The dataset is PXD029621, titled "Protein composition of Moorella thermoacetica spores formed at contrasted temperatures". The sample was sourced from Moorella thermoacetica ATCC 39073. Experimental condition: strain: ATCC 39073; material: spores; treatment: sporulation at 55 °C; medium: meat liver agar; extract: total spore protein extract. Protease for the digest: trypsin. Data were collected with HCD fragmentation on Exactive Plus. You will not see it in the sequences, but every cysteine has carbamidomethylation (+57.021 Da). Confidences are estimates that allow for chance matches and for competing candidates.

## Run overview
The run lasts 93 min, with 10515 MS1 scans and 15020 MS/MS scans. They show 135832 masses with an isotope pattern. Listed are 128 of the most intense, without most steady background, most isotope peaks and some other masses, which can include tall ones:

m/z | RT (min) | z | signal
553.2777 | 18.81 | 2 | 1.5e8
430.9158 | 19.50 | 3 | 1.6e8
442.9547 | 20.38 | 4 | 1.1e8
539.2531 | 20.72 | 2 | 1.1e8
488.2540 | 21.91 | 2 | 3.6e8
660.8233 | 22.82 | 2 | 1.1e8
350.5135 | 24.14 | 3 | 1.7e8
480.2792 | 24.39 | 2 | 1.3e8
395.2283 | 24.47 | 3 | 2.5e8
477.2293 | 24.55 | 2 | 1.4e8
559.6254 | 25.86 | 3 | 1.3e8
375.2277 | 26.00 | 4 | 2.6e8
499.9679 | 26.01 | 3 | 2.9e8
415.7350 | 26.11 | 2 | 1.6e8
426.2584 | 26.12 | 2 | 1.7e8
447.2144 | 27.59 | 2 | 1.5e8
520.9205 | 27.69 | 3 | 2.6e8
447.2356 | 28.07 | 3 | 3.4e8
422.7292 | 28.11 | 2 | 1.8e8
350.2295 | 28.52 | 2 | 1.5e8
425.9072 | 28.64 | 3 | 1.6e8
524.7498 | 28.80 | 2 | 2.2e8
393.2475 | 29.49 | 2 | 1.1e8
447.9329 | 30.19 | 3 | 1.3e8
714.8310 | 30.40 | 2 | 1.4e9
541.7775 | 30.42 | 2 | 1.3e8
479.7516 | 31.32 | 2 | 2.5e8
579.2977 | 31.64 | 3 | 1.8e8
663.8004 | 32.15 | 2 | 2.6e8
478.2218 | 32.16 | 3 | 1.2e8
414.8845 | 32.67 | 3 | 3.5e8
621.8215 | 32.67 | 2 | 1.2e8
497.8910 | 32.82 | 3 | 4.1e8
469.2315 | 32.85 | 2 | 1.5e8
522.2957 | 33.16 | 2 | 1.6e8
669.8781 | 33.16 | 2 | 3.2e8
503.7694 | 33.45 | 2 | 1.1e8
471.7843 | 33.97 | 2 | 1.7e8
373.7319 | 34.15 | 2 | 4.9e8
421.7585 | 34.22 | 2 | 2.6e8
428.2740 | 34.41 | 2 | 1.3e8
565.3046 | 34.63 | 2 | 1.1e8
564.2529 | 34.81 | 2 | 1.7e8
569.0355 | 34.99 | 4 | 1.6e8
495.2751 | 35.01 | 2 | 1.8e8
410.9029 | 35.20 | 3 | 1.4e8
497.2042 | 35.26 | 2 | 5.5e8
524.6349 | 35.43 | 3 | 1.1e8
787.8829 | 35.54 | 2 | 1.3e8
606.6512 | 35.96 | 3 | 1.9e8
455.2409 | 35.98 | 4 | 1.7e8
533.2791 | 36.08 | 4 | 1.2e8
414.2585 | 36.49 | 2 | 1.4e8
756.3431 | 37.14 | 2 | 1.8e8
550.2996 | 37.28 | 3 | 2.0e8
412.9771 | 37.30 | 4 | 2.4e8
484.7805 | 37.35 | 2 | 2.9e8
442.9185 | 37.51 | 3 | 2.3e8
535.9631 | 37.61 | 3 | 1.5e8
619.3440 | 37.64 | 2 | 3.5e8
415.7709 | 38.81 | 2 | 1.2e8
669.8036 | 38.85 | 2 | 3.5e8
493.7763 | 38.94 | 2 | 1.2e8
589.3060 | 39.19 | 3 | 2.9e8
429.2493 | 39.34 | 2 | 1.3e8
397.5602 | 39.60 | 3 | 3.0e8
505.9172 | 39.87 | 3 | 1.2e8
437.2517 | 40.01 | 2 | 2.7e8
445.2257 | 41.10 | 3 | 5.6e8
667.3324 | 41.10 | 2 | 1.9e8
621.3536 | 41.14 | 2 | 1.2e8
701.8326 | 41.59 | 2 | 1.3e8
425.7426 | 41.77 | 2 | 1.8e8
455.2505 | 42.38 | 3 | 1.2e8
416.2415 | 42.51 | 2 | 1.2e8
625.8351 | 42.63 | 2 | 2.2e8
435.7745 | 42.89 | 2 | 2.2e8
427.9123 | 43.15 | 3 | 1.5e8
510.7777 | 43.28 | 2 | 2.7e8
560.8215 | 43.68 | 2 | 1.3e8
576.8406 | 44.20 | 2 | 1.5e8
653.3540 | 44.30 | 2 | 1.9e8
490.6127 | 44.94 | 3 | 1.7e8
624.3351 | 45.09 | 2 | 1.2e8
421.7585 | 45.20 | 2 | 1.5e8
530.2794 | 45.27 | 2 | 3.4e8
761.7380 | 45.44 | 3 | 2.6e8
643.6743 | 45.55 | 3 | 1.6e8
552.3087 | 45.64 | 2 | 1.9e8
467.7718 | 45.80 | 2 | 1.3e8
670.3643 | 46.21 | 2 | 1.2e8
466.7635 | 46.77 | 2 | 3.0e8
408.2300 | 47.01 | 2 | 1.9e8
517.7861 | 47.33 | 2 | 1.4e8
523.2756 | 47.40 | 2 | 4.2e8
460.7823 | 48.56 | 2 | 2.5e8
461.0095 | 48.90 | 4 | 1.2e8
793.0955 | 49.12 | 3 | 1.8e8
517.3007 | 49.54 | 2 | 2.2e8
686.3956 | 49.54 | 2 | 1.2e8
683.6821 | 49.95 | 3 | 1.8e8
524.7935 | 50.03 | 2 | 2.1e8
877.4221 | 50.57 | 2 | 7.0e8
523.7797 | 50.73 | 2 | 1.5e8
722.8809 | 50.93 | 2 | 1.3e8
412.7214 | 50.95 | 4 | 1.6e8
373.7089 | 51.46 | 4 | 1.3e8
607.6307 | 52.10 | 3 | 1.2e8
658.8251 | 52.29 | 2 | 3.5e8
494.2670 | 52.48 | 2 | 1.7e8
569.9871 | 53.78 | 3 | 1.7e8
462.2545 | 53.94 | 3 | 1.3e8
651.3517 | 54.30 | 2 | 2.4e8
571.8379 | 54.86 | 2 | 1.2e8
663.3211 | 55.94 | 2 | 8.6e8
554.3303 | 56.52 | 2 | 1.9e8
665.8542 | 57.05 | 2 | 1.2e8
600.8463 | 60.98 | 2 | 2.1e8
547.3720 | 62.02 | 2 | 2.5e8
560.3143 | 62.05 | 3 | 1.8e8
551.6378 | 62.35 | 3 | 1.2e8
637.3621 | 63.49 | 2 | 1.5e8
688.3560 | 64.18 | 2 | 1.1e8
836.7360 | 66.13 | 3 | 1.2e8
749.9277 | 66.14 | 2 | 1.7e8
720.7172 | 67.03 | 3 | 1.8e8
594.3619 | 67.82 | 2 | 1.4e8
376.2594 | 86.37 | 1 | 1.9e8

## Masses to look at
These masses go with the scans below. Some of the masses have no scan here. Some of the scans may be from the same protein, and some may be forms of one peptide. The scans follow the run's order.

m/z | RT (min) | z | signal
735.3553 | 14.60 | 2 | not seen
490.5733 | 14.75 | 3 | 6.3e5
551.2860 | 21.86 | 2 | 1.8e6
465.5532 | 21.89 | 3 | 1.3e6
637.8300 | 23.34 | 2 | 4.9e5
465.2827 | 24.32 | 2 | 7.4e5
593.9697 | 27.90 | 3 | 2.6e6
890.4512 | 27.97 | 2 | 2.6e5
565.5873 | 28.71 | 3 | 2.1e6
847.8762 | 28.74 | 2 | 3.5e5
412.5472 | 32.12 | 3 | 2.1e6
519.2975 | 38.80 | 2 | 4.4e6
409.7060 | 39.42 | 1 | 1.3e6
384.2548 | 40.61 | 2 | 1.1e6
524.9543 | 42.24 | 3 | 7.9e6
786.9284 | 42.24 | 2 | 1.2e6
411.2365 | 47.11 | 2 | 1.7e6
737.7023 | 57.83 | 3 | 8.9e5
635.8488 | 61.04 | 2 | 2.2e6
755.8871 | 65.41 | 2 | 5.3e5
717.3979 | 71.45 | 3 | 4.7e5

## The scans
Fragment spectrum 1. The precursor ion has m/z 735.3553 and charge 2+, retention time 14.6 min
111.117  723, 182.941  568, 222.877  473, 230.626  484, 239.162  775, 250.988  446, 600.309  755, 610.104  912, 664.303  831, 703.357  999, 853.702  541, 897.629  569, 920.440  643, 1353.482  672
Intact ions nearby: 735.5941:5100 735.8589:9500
Matched peaks:
m/z 600.31: y6-CH4SO
m/z 664.30: y6
m/z 703.36: precursor-CH4SO^2
Leading candidate: VATYDQKPSM(ox)SAR
Certainty: 60%

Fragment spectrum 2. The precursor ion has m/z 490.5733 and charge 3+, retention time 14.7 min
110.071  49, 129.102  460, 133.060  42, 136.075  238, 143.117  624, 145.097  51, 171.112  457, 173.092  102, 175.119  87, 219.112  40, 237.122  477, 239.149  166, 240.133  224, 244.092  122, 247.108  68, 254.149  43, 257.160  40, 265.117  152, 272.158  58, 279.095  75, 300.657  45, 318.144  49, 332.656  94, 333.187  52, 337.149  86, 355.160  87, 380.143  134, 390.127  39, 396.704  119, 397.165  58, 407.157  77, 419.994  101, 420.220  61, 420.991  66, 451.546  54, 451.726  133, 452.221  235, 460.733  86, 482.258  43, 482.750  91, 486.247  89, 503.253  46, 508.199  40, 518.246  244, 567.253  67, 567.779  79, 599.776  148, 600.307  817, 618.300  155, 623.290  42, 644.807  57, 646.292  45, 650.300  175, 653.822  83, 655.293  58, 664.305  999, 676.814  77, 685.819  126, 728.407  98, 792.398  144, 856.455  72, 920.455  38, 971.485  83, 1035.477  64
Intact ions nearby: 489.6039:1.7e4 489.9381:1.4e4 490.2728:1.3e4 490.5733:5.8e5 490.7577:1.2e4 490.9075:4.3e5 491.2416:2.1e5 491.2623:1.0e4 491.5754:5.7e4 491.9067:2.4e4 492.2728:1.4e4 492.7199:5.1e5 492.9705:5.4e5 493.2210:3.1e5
Matched peaks:
m/z 136.08: immonium Y
m/z 143.12: a2
m/z 145.10: internal-AT-CO
m/z 171.11: b2
m/z 173.09: internal-AT
m/z 175.12: y1
m/z 237.12: internal-TY-CO
m/z 244.09: internal-DQ
m/z 247.11: internal-TY-H2O
m/z 254.15: b3-H2O
m/z 257.16: internal-QK
m/z 265.12: internal-TY
m/z 272.16: b3
m/z 279.10: internal-YD
m/z 300.66: y6-CH4SO^2
m/z 332.66: y6^2
m/z 333.19: y3
m/z 380.14: internal-TYD
m/z 396.70: y7^2
m/z 407.16: internal-YDQ
m/z 451.73: y8-H2O^2
m/z 452.22: y8-NH3^2
m/z 460.73: y8^2
m/z 486.25: y9-CH4SO^2
m/z 503.25: y5-CH4SO
m/z 508.20: internal-TYDQ
m/z 518.25: y9^2
m/z 567.25: y5
m/z 567.78: y10-CH4SO^2
m/z 599.78: y10^2
m/z 600.31: y6-CH4SO
m/z 618.30: y11-CH4SO^2
m/z 646.29: y6-H2O
m/z 650.30: y11^2
m/z 653.82: y12-CH4SO^2
m/z 664.31: y6
m/z 676.81: y12-H2O^2
m/z 685.82: y12^2
m/z 728.41: y7-CH4SO
m/z 792.40: y7
m/z 856.46: y8-CH4SO
m/z 920.46: y8
m/z 971.49: y9-CH4SO
m/z 1035.48: y9
Leading candidate: VATYDQKPSM(ox)SAR
Certainty: 99%

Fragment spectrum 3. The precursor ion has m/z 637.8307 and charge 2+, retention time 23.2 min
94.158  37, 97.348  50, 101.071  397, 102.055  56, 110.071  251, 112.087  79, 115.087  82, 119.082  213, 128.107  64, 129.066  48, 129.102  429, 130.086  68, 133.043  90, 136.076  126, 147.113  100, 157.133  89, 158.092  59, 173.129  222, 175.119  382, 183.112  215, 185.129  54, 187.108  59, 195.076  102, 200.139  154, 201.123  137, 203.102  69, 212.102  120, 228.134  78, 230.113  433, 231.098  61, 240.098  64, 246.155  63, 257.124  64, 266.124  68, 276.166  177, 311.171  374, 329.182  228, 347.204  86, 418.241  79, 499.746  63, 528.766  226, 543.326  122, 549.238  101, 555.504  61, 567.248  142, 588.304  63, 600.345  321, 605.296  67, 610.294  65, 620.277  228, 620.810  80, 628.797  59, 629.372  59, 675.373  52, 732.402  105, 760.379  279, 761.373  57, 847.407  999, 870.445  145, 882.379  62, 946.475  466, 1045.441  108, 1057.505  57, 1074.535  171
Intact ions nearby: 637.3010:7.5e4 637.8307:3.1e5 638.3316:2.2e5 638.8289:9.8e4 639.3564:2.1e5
Matched peaks:
m/z 101.07: immonium Q
m/z 112.09: immonium R-NH3
m/z 133.04: immonium C(cam)
m/z 158.09: y1-NH3
m/z 173.13: a2
m/z 175.12: y1
m/z 183.11: b2-H2O
m/z 187.11: internal-VS
m/z 200.14: internal-QV-CO
m/z 201.12: b2
m/z 212.10: internal-TQ-H2O
m/z 228.13: internal-QV
m/z 230.11: internal-TQ
m/z 276.17: y2
m/z 311.17: b3-H2O
m/z 329.18: b3
m/z 528.77: y10-H2O^2
m/z 543.33: y5
m/z 600.35: y6
m/z 760.38: y7
m/z 847.41: y8
m/z 946.48: y9
m/z 1057.51: y10-NH3
m/z 1074.54: y10
Leading candidate: VTQVSCGPAVTR
Certainty: 99%

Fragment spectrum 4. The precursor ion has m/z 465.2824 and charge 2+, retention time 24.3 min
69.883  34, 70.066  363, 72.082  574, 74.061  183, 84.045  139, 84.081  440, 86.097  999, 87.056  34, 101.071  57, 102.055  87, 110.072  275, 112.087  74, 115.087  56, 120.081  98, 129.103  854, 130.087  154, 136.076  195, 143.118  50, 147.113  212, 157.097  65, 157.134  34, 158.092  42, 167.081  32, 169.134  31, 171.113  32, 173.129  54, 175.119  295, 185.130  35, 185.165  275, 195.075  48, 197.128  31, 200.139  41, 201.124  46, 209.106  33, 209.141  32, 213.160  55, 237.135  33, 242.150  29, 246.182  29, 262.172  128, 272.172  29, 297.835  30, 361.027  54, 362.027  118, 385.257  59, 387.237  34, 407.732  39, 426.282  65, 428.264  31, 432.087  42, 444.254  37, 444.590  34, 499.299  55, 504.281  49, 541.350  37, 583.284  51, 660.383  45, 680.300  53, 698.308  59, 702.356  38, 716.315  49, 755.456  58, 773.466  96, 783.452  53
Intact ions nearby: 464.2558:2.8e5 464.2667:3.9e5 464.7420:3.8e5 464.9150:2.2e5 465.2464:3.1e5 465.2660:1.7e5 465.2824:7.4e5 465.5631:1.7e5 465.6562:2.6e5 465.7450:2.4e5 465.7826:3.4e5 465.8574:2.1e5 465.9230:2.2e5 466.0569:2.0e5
Matched peaks:
m/z 70.07: immonium P
m/z 72.08: immonium V
m/z 84.08: immonium K-NH3
m/z 86.10: immonium L/I
m/z 112.09: immonium R-NH3
m/z 129.10: a2
m/z 130.09: y1-NH3
m/z 136.08: immonium Y
m/z 147.11: y1
m/z 157.10: b2
m/z 185.17: internal-VI-CO
m/z 213.16: internal-VI
m/z 262.17: b5^2
m/z 387.24: y6^2
m/z 426.28: b4
m/z 504.28: y4
m/z 660.38: y5
m/z 755.46: a7
m/z 773.47: y6
m/z 783.45: b7
Leading candidate: GVIRPPYK
Certainty: 99%

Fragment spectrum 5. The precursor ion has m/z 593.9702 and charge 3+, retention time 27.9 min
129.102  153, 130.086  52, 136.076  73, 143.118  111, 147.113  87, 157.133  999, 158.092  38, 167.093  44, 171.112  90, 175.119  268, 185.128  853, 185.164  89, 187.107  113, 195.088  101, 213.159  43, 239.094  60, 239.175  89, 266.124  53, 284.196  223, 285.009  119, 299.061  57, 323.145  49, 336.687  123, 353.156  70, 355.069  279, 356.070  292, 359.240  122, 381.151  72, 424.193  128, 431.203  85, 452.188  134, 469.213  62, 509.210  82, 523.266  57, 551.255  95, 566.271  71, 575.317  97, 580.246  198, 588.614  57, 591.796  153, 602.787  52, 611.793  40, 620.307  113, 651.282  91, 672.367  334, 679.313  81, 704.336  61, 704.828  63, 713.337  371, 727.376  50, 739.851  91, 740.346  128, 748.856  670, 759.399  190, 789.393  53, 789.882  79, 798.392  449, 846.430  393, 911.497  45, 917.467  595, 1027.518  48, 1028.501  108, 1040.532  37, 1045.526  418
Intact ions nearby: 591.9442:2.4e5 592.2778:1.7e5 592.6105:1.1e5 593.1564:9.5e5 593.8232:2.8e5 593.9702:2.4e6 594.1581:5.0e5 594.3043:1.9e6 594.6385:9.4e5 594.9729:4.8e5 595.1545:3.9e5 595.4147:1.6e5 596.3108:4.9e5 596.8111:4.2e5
Matched peaks:
m/z 143.12: internal-VA-CO
m/z 157.13: a2
m/z 158.09: y1-NH3
m/z 167.09: internal-GH-CO
m/z 171.11: internal-VA
m/z 175.12: y1
m/z 185.13: b2
m/z 185.16: internal-LV-CO
m/z 195.09: internal-GH
m/z 213.16: internal-LV
m/z 266.12: internal-HQ
m/z 284.20: b3
m/z 323.15: internal-GHQ
m/z 336.69: y6^2
m/z 359.24: y3
m/z 381.15: internal-GEGH
m/z 424.19: internal-HQAS
m/z 452.19: internal-EGHQ
m/z 523.27: y10^2
m/z 575.32: y5
m/z 591.80: y11^2
m/z 611.79: y12-NH3^2
m/z 620.31: y12^2
m/z 672.37: y6
m/z 704.34: y14-H2O^2
m/z 704.83: y14-NH3^2
m/z 713.34: y14^2
m/z 739.85: y15-H2O^2
m/z 740.35: y15-NH3^2
m/z 748.86: y15^2
m/z 759.40: y7
m/z 789.39: y16-H2O^2
m/z 789.88: y16-NH3^2
m/z 798.39: y16^2
m/z 846.43: y8
m/z 917.47: y9
m/z 1027.52: y10-H2O
m/z 1028.50: y10-NH3
m/z 1045.53: y10
Leading candidate: ALVAGEGHQASSPSEAIR
Certainty: 99%

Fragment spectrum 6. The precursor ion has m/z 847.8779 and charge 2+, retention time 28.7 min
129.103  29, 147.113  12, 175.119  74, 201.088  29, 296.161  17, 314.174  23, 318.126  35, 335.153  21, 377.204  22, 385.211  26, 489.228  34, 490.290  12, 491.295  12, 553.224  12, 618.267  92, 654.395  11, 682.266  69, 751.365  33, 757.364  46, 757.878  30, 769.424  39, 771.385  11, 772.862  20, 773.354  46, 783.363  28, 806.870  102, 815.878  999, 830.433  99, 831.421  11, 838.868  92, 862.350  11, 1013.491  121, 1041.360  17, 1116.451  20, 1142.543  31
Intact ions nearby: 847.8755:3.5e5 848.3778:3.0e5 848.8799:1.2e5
Matched peaks:
m/z 175.12: y1
m/z 201.09: b2
m/z 296.16: b3-H2O
m/z 314.17: b3
m/z 318.13: y2-NH3
m/z 335.15: y2
m/z 385.21: b4
m/z 489.23: y4-CH4SO
m/z 553.22: y4
m/z 618.27: y5-CH4SO
m/z 654.40: b6
m/z 682.27: y5
m/z 751.37: y13-CH4SO^2
m/z 769.42: b7
m/z 783.36: y13^2
m/z 815.88: precursor-CH4SO^2
m/z 838.87: precursor-H2O^2
m/z 1013.49: b9
m/z 1041.36: y8
m/z 1142.54: b10
Leading candidate: EALAIRDEDEAM(ox)CR
Certainty: 99%

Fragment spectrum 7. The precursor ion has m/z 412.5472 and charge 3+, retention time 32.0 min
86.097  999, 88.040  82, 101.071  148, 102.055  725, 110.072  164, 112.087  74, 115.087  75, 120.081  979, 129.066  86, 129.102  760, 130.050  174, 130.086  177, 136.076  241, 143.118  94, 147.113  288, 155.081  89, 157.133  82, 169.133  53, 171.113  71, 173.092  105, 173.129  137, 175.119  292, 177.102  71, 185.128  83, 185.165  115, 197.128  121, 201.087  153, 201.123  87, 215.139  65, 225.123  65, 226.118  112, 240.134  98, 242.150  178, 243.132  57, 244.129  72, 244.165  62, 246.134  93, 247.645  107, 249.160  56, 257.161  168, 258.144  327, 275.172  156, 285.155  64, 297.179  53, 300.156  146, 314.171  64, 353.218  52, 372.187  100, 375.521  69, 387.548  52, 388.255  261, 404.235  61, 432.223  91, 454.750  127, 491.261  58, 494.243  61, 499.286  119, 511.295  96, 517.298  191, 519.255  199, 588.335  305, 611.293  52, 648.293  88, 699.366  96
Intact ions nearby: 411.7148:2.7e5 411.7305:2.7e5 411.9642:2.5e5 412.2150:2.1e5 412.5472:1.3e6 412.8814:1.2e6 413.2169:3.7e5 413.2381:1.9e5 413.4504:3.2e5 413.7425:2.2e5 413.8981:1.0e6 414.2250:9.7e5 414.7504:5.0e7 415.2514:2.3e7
Matched peaks:
m/z 86.10: immonium L/I
m/z 88.04: a1
m/z 101.07: immonium Q
m/z 102.06: immonium E
m/z 120.08: immonium F
m/z 129.07: internal-AG
m/z 129.10: y1-H2O
m/z 130.09: y1-NH3
m/z 147.11: y1
m/z 173.09: internal-EA-CO
m/z 201.09: internal-EA
m/z 215.14: internal-EL-CO
m/z 225.12: internal-EL-H2O
m/z 226.12: b2-H2O
m/z 242.15: internal-LQ
m/z 243.13: internal-EL
m/z 244.13: b2
m/z 257.16: y2-H2O
m/z 258.14: y2-NH3
m/z 275.17: y2
m/z 314.17: internal-AEL
m/z 372.19: b4
m/z 388.26: y3
m/z 491.26: a5
m/z 499.29: y4-H2O
m/z 517.30: y4
m/z 519.26: b5
m/z 588.34: y5
m/z 648.29: b6
m/z 699.37: y6-H2O
Leading candidate: DKAGFEAELQK
Certainty: 99%

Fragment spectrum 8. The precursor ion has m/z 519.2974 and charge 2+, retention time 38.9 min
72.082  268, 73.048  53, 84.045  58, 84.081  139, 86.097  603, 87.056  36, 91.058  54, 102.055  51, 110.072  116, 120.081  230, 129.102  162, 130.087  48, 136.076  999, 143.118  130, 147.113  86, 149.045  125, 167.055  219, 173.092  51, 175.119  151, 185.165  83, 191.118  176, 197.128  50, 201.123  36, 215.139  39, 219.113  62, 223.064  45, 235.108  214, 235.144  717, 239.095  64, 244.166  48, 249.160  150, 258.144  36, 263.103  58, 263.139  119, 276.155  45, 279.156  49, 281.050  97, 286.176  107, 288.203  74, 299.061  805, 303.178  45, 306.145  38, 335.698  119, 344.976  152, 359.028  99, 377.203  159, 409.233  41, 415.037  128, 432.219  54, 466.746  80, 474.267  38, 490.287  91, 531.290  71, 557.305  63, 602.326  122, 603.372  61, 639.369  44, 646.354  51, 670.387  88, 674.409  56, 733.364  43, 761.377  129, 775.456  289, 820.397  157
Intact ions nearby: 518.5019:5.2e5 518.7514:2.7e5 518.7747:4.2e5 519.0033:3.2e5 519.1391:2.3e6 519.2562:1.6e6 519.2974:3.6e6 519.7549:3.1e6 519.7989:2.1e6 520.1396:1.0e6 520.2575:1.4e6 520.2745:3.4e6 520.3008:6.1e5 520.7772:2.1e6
Matched peaks:
m/z 72.08: immonium V
m/z 84.05: immonium E-H2O
m/z 84.08: immonium K-NH3
m/z 86.10: immonium L/I
m/z 102.06: immonium E
m/z 129.10: y1-H2O
m/z 130.09: y1-NH3
m/z 136.08: immonium Y
m/z 147.11: y1
m/z 173.09: internal-TA
m/z 197.13: internal-IT-H2O
m/z 201.12: internal-VT
m/z 215.14: internal-IT
m/z 235.14: a2
m/z 258.14: y2-H2O
m/z 263.14: b2
m/z 276.16: y2
m/z 286.18: internal-TAI
m/z 377.20: y3
m/z 490.29: y4
m/z 603.37: y5
m/z 674.41: y6
m/z 775.46: y7
Leading candidate: YVTAIITEK
Certainty: 99%

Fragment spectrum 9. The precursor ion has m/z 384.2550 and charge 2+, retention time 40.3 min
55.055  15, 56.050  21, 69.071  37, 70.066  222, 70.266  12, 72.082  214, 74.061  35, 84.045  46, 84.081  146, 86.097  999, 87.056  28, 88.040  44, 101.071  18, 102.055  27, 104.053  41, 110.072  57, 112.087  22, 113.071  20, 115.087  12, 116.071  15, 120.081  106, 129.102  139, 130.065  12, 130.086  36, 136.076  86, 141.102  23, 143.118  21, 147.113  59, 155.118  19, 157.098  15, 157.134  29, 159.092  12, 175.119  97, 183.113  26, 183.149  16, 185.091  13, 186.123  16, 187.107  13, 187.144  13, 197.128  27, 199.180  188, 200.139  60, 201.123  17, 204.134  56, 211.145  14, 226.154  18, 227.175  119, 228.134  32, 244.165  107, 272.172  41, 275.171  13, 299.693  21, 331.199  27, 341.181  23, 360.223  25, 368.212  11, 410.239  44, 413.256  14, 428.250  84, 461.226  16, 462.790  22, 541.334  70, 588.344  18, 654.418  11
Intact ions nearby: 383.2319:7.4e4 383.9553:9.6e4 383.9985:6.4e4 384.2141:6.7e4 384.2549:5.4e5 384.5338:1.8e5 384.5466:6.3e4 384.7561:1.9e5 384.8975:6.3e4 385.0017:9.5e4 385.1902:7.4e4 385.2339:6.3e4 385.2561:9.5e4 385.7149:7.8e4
Matched peaks:
m/z 70.07: immonium P
m/z 84.08: immonium K-NH3
m/z 86.10: immonium L/I
m/z 129.10: y1-H2O
m/z 130.09: y1-NH3
m/z 147.11: y1
m/z 157.10: internal-PS-CO
m/z 183.15: internal-IP-CO
m/z 185.09: internal-PS
m/z 199.18: a2
m/z 211.15: internal-IP
m/z 226.15: y2-H2O
m/z 227.18: b2
m/z 244.17: y2
m/z 331.20: y3
m/z 410.24: y4-H2O
m/z 428.25: y4
m/z 541.33: y5
m/z 654.42: y6
Leading candidate: LLIPSPK
Certainty: 99%

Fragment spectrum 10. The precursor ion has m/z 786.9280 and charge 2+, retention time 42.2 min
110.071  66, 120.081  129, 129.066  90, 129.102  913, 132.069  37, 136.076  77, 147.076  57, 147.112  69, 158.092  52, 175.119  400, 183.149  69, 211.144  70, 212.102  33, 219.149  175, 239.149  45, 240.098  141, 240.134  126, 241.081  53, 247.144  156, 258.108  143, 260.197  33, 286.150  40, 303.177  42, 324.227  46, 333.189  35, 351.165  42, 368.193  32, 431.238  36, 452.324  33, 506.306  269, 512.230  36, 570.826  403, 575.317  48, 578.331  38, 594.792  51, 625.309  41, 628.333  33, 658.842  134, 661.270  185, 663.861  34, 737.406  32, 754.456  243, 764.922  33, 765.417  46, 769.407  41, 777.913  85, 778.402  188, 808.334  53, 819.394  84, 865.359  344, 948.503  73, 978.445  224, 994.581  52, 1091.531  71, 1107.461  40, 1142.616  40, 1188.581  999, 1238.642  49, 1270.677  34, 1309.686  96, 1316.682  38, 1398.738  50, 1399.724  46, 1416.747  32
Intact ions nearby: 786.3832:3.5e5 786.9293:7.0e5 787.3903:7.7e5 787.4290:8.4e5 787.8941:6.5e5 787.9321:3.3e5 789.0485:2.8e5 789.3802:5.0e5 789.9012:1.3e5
Matched peaks:
m/z 120.08: immonium F
m/z 158.09: y1-NH3
m/z 175.12: y1
m/z 219.15: a2
m/z 247.14: b2
m/z 286.15: y3-NH3
m/z 303.18: y3
m/z 324.23: internal-PLL
m/z 431.24: y4
m/z 506.31: y9^2
m/z 570.83: y10^2
m/z 628.33: y11^2
m/z 663.86: y12^2
m/z 754.46: y7
m/z 777.91: precursor-H2O^2
m/z 819.39: b7
m/z 994.58: y9-NH3
m/z 1142.62: b10
m/z 1238.64: y11-NH3
m/z 1270.68: b11
m/z 1309.69: b12-H2O
m/z 1398.74: b13
Leading candidate: VFADETRPLLQGAR
Certainty: 99%
Probable co-eluting peptide: EQKPIIGFPCGGDR, 2+, precursor 787.39. Ions: b2 258.11, y6 661.27, y7 808.33, y8 865.36, y9 978.45, y10 1091.53, y11 1188.58, y12 1316.68

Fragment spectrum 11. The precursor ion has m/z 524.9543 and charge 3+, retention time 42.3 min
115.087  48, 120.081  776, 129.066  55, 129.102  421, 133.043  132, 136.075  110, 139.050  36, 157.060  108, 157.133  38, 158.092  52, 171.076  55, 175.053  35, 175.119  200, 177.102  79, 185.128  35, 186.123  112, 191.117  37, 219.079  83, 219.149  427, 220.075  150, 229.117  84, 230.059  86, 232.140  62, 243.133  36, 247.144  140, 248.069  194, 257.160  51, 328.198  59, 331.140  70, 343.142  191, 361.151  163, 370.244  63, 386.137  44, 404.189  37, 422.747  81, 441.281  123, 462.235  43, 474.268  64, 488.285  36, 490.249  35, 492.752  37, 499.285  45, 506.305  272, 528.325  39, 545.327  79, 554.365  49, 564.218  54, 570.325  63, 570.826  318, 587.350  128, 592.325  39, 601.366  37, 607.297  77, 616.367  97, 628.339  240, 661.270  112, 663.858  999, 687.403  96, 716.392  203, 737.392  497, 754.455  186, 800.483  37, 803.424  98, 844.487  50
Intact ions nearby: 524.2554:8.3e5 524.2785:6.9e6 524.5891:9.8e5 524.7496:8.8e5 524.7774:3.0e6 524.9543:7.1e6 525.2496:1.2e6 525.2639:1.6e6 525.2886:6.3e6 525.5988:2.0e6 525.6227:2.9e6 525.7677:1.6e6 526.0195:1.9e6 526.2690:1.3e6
Same neutral mass as scan 10, at another charge and at about the same time. Recurring here: scan 10's b2, y1, y7, y9^2, y10^2, y11^2 and y12^2.
Matched peaks:
m/z 120.08: immonium F
m/z 129.07: internal-GA
m/z 158.09: y1-NH3
m/z 175.12: y1
m/z 219.15: a2
m/z 247.14: b2
m/z 506.31: y9^2
m/z 570.83: y10^2
m/z 628.34: y11^2
m/z 663.86: y12^2
m/z 737.39: y13^2
m/z 754.46: y7
Leading candidate: VFADETRPLLQGAR
Certainty: 99%

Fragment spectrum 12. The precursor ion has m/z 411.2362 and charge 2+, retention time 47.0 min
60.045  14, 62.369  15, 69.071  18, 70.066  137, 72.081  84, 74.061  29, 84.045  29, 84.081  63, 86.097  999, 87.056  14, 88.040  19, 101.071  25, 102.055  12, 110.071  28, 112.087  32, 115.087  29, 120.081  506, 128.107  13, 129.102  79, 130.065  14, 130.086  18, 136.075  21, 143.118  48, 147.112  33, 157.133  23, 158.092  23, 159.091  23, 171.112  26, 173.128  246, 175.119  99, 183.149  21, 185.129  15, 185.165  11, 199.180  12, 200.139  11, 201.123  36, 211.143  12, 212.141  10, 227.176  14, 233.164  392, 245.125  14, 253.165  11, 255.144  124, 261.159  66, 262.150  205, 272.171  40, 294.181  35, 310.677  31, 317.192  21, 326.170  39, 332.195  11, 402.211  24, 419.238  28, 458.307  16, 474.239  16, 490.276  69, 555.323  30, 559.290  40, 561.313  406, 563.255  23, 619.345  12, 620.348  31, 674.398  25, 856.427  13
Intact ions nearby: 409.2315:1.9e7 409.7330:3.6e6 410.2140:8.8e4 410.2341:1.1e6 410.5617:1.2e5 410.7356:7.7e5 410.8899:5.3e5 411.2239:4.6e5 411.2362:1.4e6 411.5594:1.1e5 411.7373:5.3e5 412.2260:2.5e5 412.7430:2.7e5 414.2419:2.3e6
Matched peaks:
m/z 70.07: immonium P
m/z 86.10: immonium L/I
m/z 112.09: immonium R-NH3
m/z 120.08: immonium F
m/z 157.13: internal-IA-CO
m/z 158.09: y1-NH3
m/z 175.12: y1
m/z 185.13: internal-IA
m/z 233.16: a2
m/z 255.14: y2-NH3
m/z 261.16: b2
m/z 272.17: y2
m/z 332.20: b3
m/z 402.21: y3-NH3
m/z 419.24: y3
m/z 490.28: y4
m/z 561.31: y5
m/z 674.40: y6
Leading candidate: FIAAFPR
Certainty: 99%

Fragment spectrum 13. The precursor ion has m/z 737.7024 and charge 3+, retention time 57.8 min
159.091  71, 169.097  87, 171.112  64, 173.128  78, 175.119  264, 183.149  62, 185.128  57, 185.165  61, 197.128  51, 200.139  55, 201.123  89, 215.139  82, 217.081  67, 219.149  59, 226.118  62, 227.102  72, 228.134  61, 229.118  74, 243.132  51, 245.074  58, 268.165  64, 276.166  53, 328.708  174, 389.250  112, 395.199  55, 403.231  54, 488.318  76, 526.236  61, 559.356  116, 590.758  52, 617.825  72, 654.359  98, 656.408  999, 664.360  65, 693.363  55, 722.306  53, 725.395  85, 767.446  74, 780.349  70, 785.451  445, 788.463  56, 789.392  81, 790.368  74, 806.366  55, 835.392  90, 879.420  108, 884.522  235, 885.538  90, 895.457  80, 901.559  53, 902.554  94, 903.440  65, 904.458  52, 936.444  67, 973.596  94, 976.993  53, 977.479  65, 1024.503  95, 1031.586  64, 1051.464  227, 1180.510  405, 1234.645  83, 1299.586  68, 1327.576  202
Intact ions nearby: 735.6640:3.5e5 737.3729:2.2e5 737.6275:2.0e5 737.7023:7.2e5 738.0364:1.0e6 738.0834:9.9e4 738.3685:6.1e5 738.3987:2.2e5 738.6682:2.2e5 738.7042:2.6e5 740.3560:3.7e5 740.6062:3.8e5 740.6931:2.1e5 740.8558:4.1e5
Matched peaks:
m/z 169.10: internal-PA
m/z 171.11: internal-AV
m/z 175.12: y1
m/z 197.13: internal-IT-H2O
m/z 201.12: internal-DI-CO
m/z 215.14: internal-IT
m/z 217.08: internal-TD
m/z 227.10: internal-EP
m/z 229.12: internal-DI
m/z 245.07: internal-DE
m/z 268.17: internal-PAV
m/z 276.17: y2
m/z 328.71: y6^2
m/z 389.25: y3
m/z 488.32: y4
m/z 526.24: b9^2
m/z 559.36: y5
m/z 590.76: b10^2
m/z 656.41: y6
m/z 722.31: b6
m/z 767.45: y7-H2O
m/z 785.45: y7
m/z 835.39: b7
m/z 884.52: y8
m/z 936.44: b8
m/z 1031.59: y9
m/z 1051.46: b9
m/z 1180.51: b10
m/z 1299.59: a11
m/z 1327.58: b11
Leading candidate: ASYERDITDEFVEPAVITR
Certainty: 99%

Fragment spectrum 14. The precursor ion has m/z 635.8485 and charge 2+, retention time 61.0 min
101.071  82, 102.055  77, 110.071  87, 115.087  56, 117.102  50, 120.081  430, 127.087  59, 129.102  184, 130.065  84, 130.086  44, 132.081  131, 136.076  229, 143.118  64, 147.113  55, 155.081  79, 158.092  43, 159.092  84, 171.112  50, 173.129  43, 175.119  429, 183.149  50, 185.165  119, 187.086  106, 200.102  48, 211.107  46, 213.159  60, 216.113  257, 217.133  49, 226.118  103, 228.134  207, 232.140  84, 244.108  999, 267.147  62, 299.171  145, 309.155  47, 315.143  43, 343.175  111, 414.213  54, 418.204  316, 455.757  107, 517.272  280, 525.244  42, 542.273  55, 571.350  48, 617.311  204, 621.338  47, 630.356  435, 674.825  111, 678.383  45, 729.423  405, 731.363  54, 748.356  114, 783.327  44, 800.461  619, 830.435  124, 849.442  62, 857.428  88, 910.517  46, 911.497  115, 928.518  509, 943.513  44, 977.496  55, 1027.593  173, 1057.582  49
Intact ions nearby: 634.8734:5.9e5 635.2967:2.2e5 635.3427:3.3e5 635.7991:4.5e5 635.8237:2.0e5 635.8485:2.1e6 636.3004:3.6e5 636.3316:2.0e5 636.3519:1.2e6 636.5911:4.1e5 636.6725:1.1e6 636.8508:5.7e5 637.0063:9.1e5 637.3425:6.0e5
Matched peaks:
m/z 101.07: immonium Q
m/z 143.12: internal-AV-CO
m/z 158.09: y1-NH3
m/z 159.09: immonium W
m/z 171.11: internal-AV
m/z 175.12: y1
m/z 185.17: internal-VI-CO
m/z 200.10: internal-QA
m/z 213.16: internal-VI
m/z 216.11: a2
m/z 228.13: internal-VQ
m/z 244.11: b2
m/z 299.17: internal-VQA
m/z 343.18: b3
m/z 414.21: internal-WVQ
m/z 418.20: y4
m/z 455.76: y9-H2O^2
m/z 517.27: y5
m/z 525.24: b5-NH3
m/z 542.27: b5
m/z 630.36: y6
m/z 729.42: y7
m/z 800.46: y8
m/z 910.52: b9
m/z 911.50: y9-NH3
m/z 928.52: y9
m/z 1027.59: y10
Leading candidate: GWVQAVIVGADR
Certainty: 99%

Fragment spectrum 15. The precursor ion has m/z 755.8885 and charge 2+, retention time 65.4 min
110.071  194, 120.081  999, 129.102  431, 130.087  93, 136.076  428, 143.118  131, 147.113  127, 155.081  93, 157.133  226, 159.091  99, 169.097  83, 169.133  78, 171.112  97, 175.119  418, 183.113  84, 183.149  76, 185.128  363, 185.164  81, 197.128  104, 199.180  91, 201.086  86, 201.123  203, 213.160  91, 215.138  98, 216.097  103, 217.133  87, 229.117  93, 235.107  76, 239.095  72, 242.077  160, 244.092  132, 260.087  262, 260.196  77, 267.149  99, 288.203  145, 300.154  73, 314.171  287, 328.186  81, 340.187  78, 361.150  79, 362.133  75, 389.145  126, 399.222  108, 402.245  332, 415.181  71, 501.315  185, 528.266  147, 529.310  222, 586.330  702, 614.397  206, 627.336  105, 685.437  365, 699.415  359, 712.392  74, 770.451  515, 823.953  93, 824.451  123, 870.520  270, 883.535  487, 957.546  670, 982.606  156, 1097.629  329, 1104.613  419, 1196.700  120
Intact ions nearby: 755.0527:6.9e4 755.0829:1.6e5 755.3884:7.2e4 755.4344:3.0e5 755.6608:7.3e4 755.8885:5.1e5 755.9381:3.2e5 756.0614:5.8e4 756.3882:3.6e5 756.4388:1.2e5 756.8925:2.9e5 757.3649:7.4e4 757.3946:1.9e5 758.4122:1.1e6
Matched peaks:
m/z 120.08: immonium F
m/z 175.12: y1
m/z 242.08: b3-H2O
m/z 260.09: b3
m/z 389.15: b4-H2O
m/z 402.25: y4
m/z 501.32: y5
m/z 614.40: y6
m/z 685.44: y7
m/z 870.52: y9
m/z 957.55: y10
m/z 1104.61: y11
Leading candidate: DGSFFSNAALVGAVR
Certainty: 99%

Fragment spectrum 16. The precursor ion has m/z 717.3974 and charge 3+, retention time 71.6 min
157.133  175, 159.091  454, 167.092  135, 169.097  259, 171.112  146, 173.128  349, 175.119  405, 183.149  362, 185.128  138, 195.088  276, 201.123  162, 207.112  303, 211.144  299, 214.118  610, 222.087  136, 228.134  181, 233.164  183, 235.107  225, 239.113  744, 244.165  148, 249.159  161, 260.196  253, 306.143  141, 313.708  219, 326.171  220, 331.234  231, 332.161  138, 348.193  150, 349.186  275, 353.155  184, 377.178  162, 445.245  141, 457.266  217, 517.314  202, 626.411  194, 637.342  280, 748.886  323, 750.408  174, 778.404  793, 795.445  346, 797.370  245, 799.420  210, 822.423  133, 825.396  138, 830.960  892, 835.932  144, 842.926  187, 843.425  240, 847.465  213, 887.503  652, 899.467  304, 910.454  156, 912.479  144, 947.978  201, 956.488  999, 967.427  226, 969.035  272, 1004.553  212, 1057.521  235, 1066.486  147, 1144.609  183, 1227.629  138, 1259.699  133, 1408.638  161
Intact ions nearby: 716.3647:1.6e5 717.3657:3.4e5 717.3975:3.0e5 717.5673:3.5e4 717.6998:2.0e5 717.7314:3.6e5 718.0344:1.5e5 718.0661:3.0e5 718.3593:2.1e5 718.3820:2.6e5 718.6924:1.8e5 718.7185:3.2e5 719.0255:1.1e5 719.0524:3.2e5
Matched peaks:
m/z 159.09: immonium W
m/z 214.12: b3
m/z 260.20: y2
m/z 306.14: internal-AAY
m/z 331.23: y3
m/z 348.19: internal-AYL
m/z 349.19: a4
m/z 377.18: b4
m/z 517.31: y4
m/z 795.45: y14^2
m/z 830.96: y15^2
m/z 887.50: y16^2
m/z 969.04: y17^2
m/z 1004.55: y18^2
Leading candidate: AAAYLASSRPTAVNLFWALK
Certainty: 90%
Probable co-eluting peptide: LAPIDFPTAGIFLCGAGHAPK, 3+, precursor 718.38. Ions: b2 185.13, y2 244.17, y7 637.34, y8 797.37, y9 910.45, y10 1057.52, y12 1227.63

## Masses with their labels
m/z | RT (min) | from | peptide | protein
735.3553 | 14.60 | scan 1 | VATYDQKPSM(ox)SAR (uncertain) | gpmI, if the peptide is right
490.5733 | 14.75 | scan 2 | VATYDQKPSM(ox)SAR | gpmI
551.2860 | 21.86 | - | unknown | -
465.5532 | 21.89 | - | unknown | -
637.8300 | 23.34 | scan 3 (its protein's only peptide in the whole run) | VTQVSCGPAVTR | DNA translocase FtsK (Q2RJK3) (rests on one peptide)
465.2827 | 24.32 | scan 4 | GVIRPPYK | drdI
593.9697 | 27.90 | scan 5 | ALVAGEGHQASSPSEAIR | gpmI
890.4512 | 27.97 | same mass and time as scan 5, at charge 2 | ALVAGEGHQASSPSEAIR | gpmI
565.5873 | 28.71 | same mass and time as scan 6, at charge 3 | EALAIRDEDEAM(ox)CR | drdI
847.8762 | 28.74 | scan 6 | EALAIRDEDEAM(ox)CR | drdI
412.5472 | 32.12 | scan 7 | DKAGFEAELQK | drdI
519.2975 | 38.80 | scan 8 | YVTAIITEK | drdI
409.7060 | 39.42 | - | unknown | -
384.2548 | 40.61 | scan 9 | LLIPSPK | gpmI
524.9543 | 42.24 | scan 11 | VFADETRPLLQGAR | drdI
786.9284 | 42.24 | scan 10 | VFADETRPLLQGAR | drdI
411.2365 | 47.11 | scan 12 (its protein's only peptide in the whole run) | FIAAFPR | Formate dehydrogenase gamma subunit (Q2RLA6) (rests on one peptide)
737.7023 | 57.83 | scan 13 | ASYERDITDEFVEPAVITR | gpmI
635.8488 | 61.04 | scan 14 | GWVQAVIVGADR | drdI
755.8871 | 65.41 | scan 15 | DGSFFSNAALVGAVR | gpmI
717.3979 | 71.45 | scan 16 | AAAYLASSRPTAVNLFWALK | drdI

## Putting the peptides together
- Scans 2, 5, 9, 13 and 15: 5 peptides of 2,3-bisphosphoglycerate-independent phosphoglycerate mutase (gpmI, Q2RLT9). These scans cover residues 91-105, 207-243 and 359-378 of its 513 residues. Scan 1 may belong here too.
- Scans 4, 6, 7, 8, 10, 11, 14 and 16: 7 peptides of 5-deoxyribose 1-phosphate isomerase (drdI, Q2RKL8). These scans cover residues 72-102, 126-139, 188-201, 229-240 and 323-339 of its 351 residues.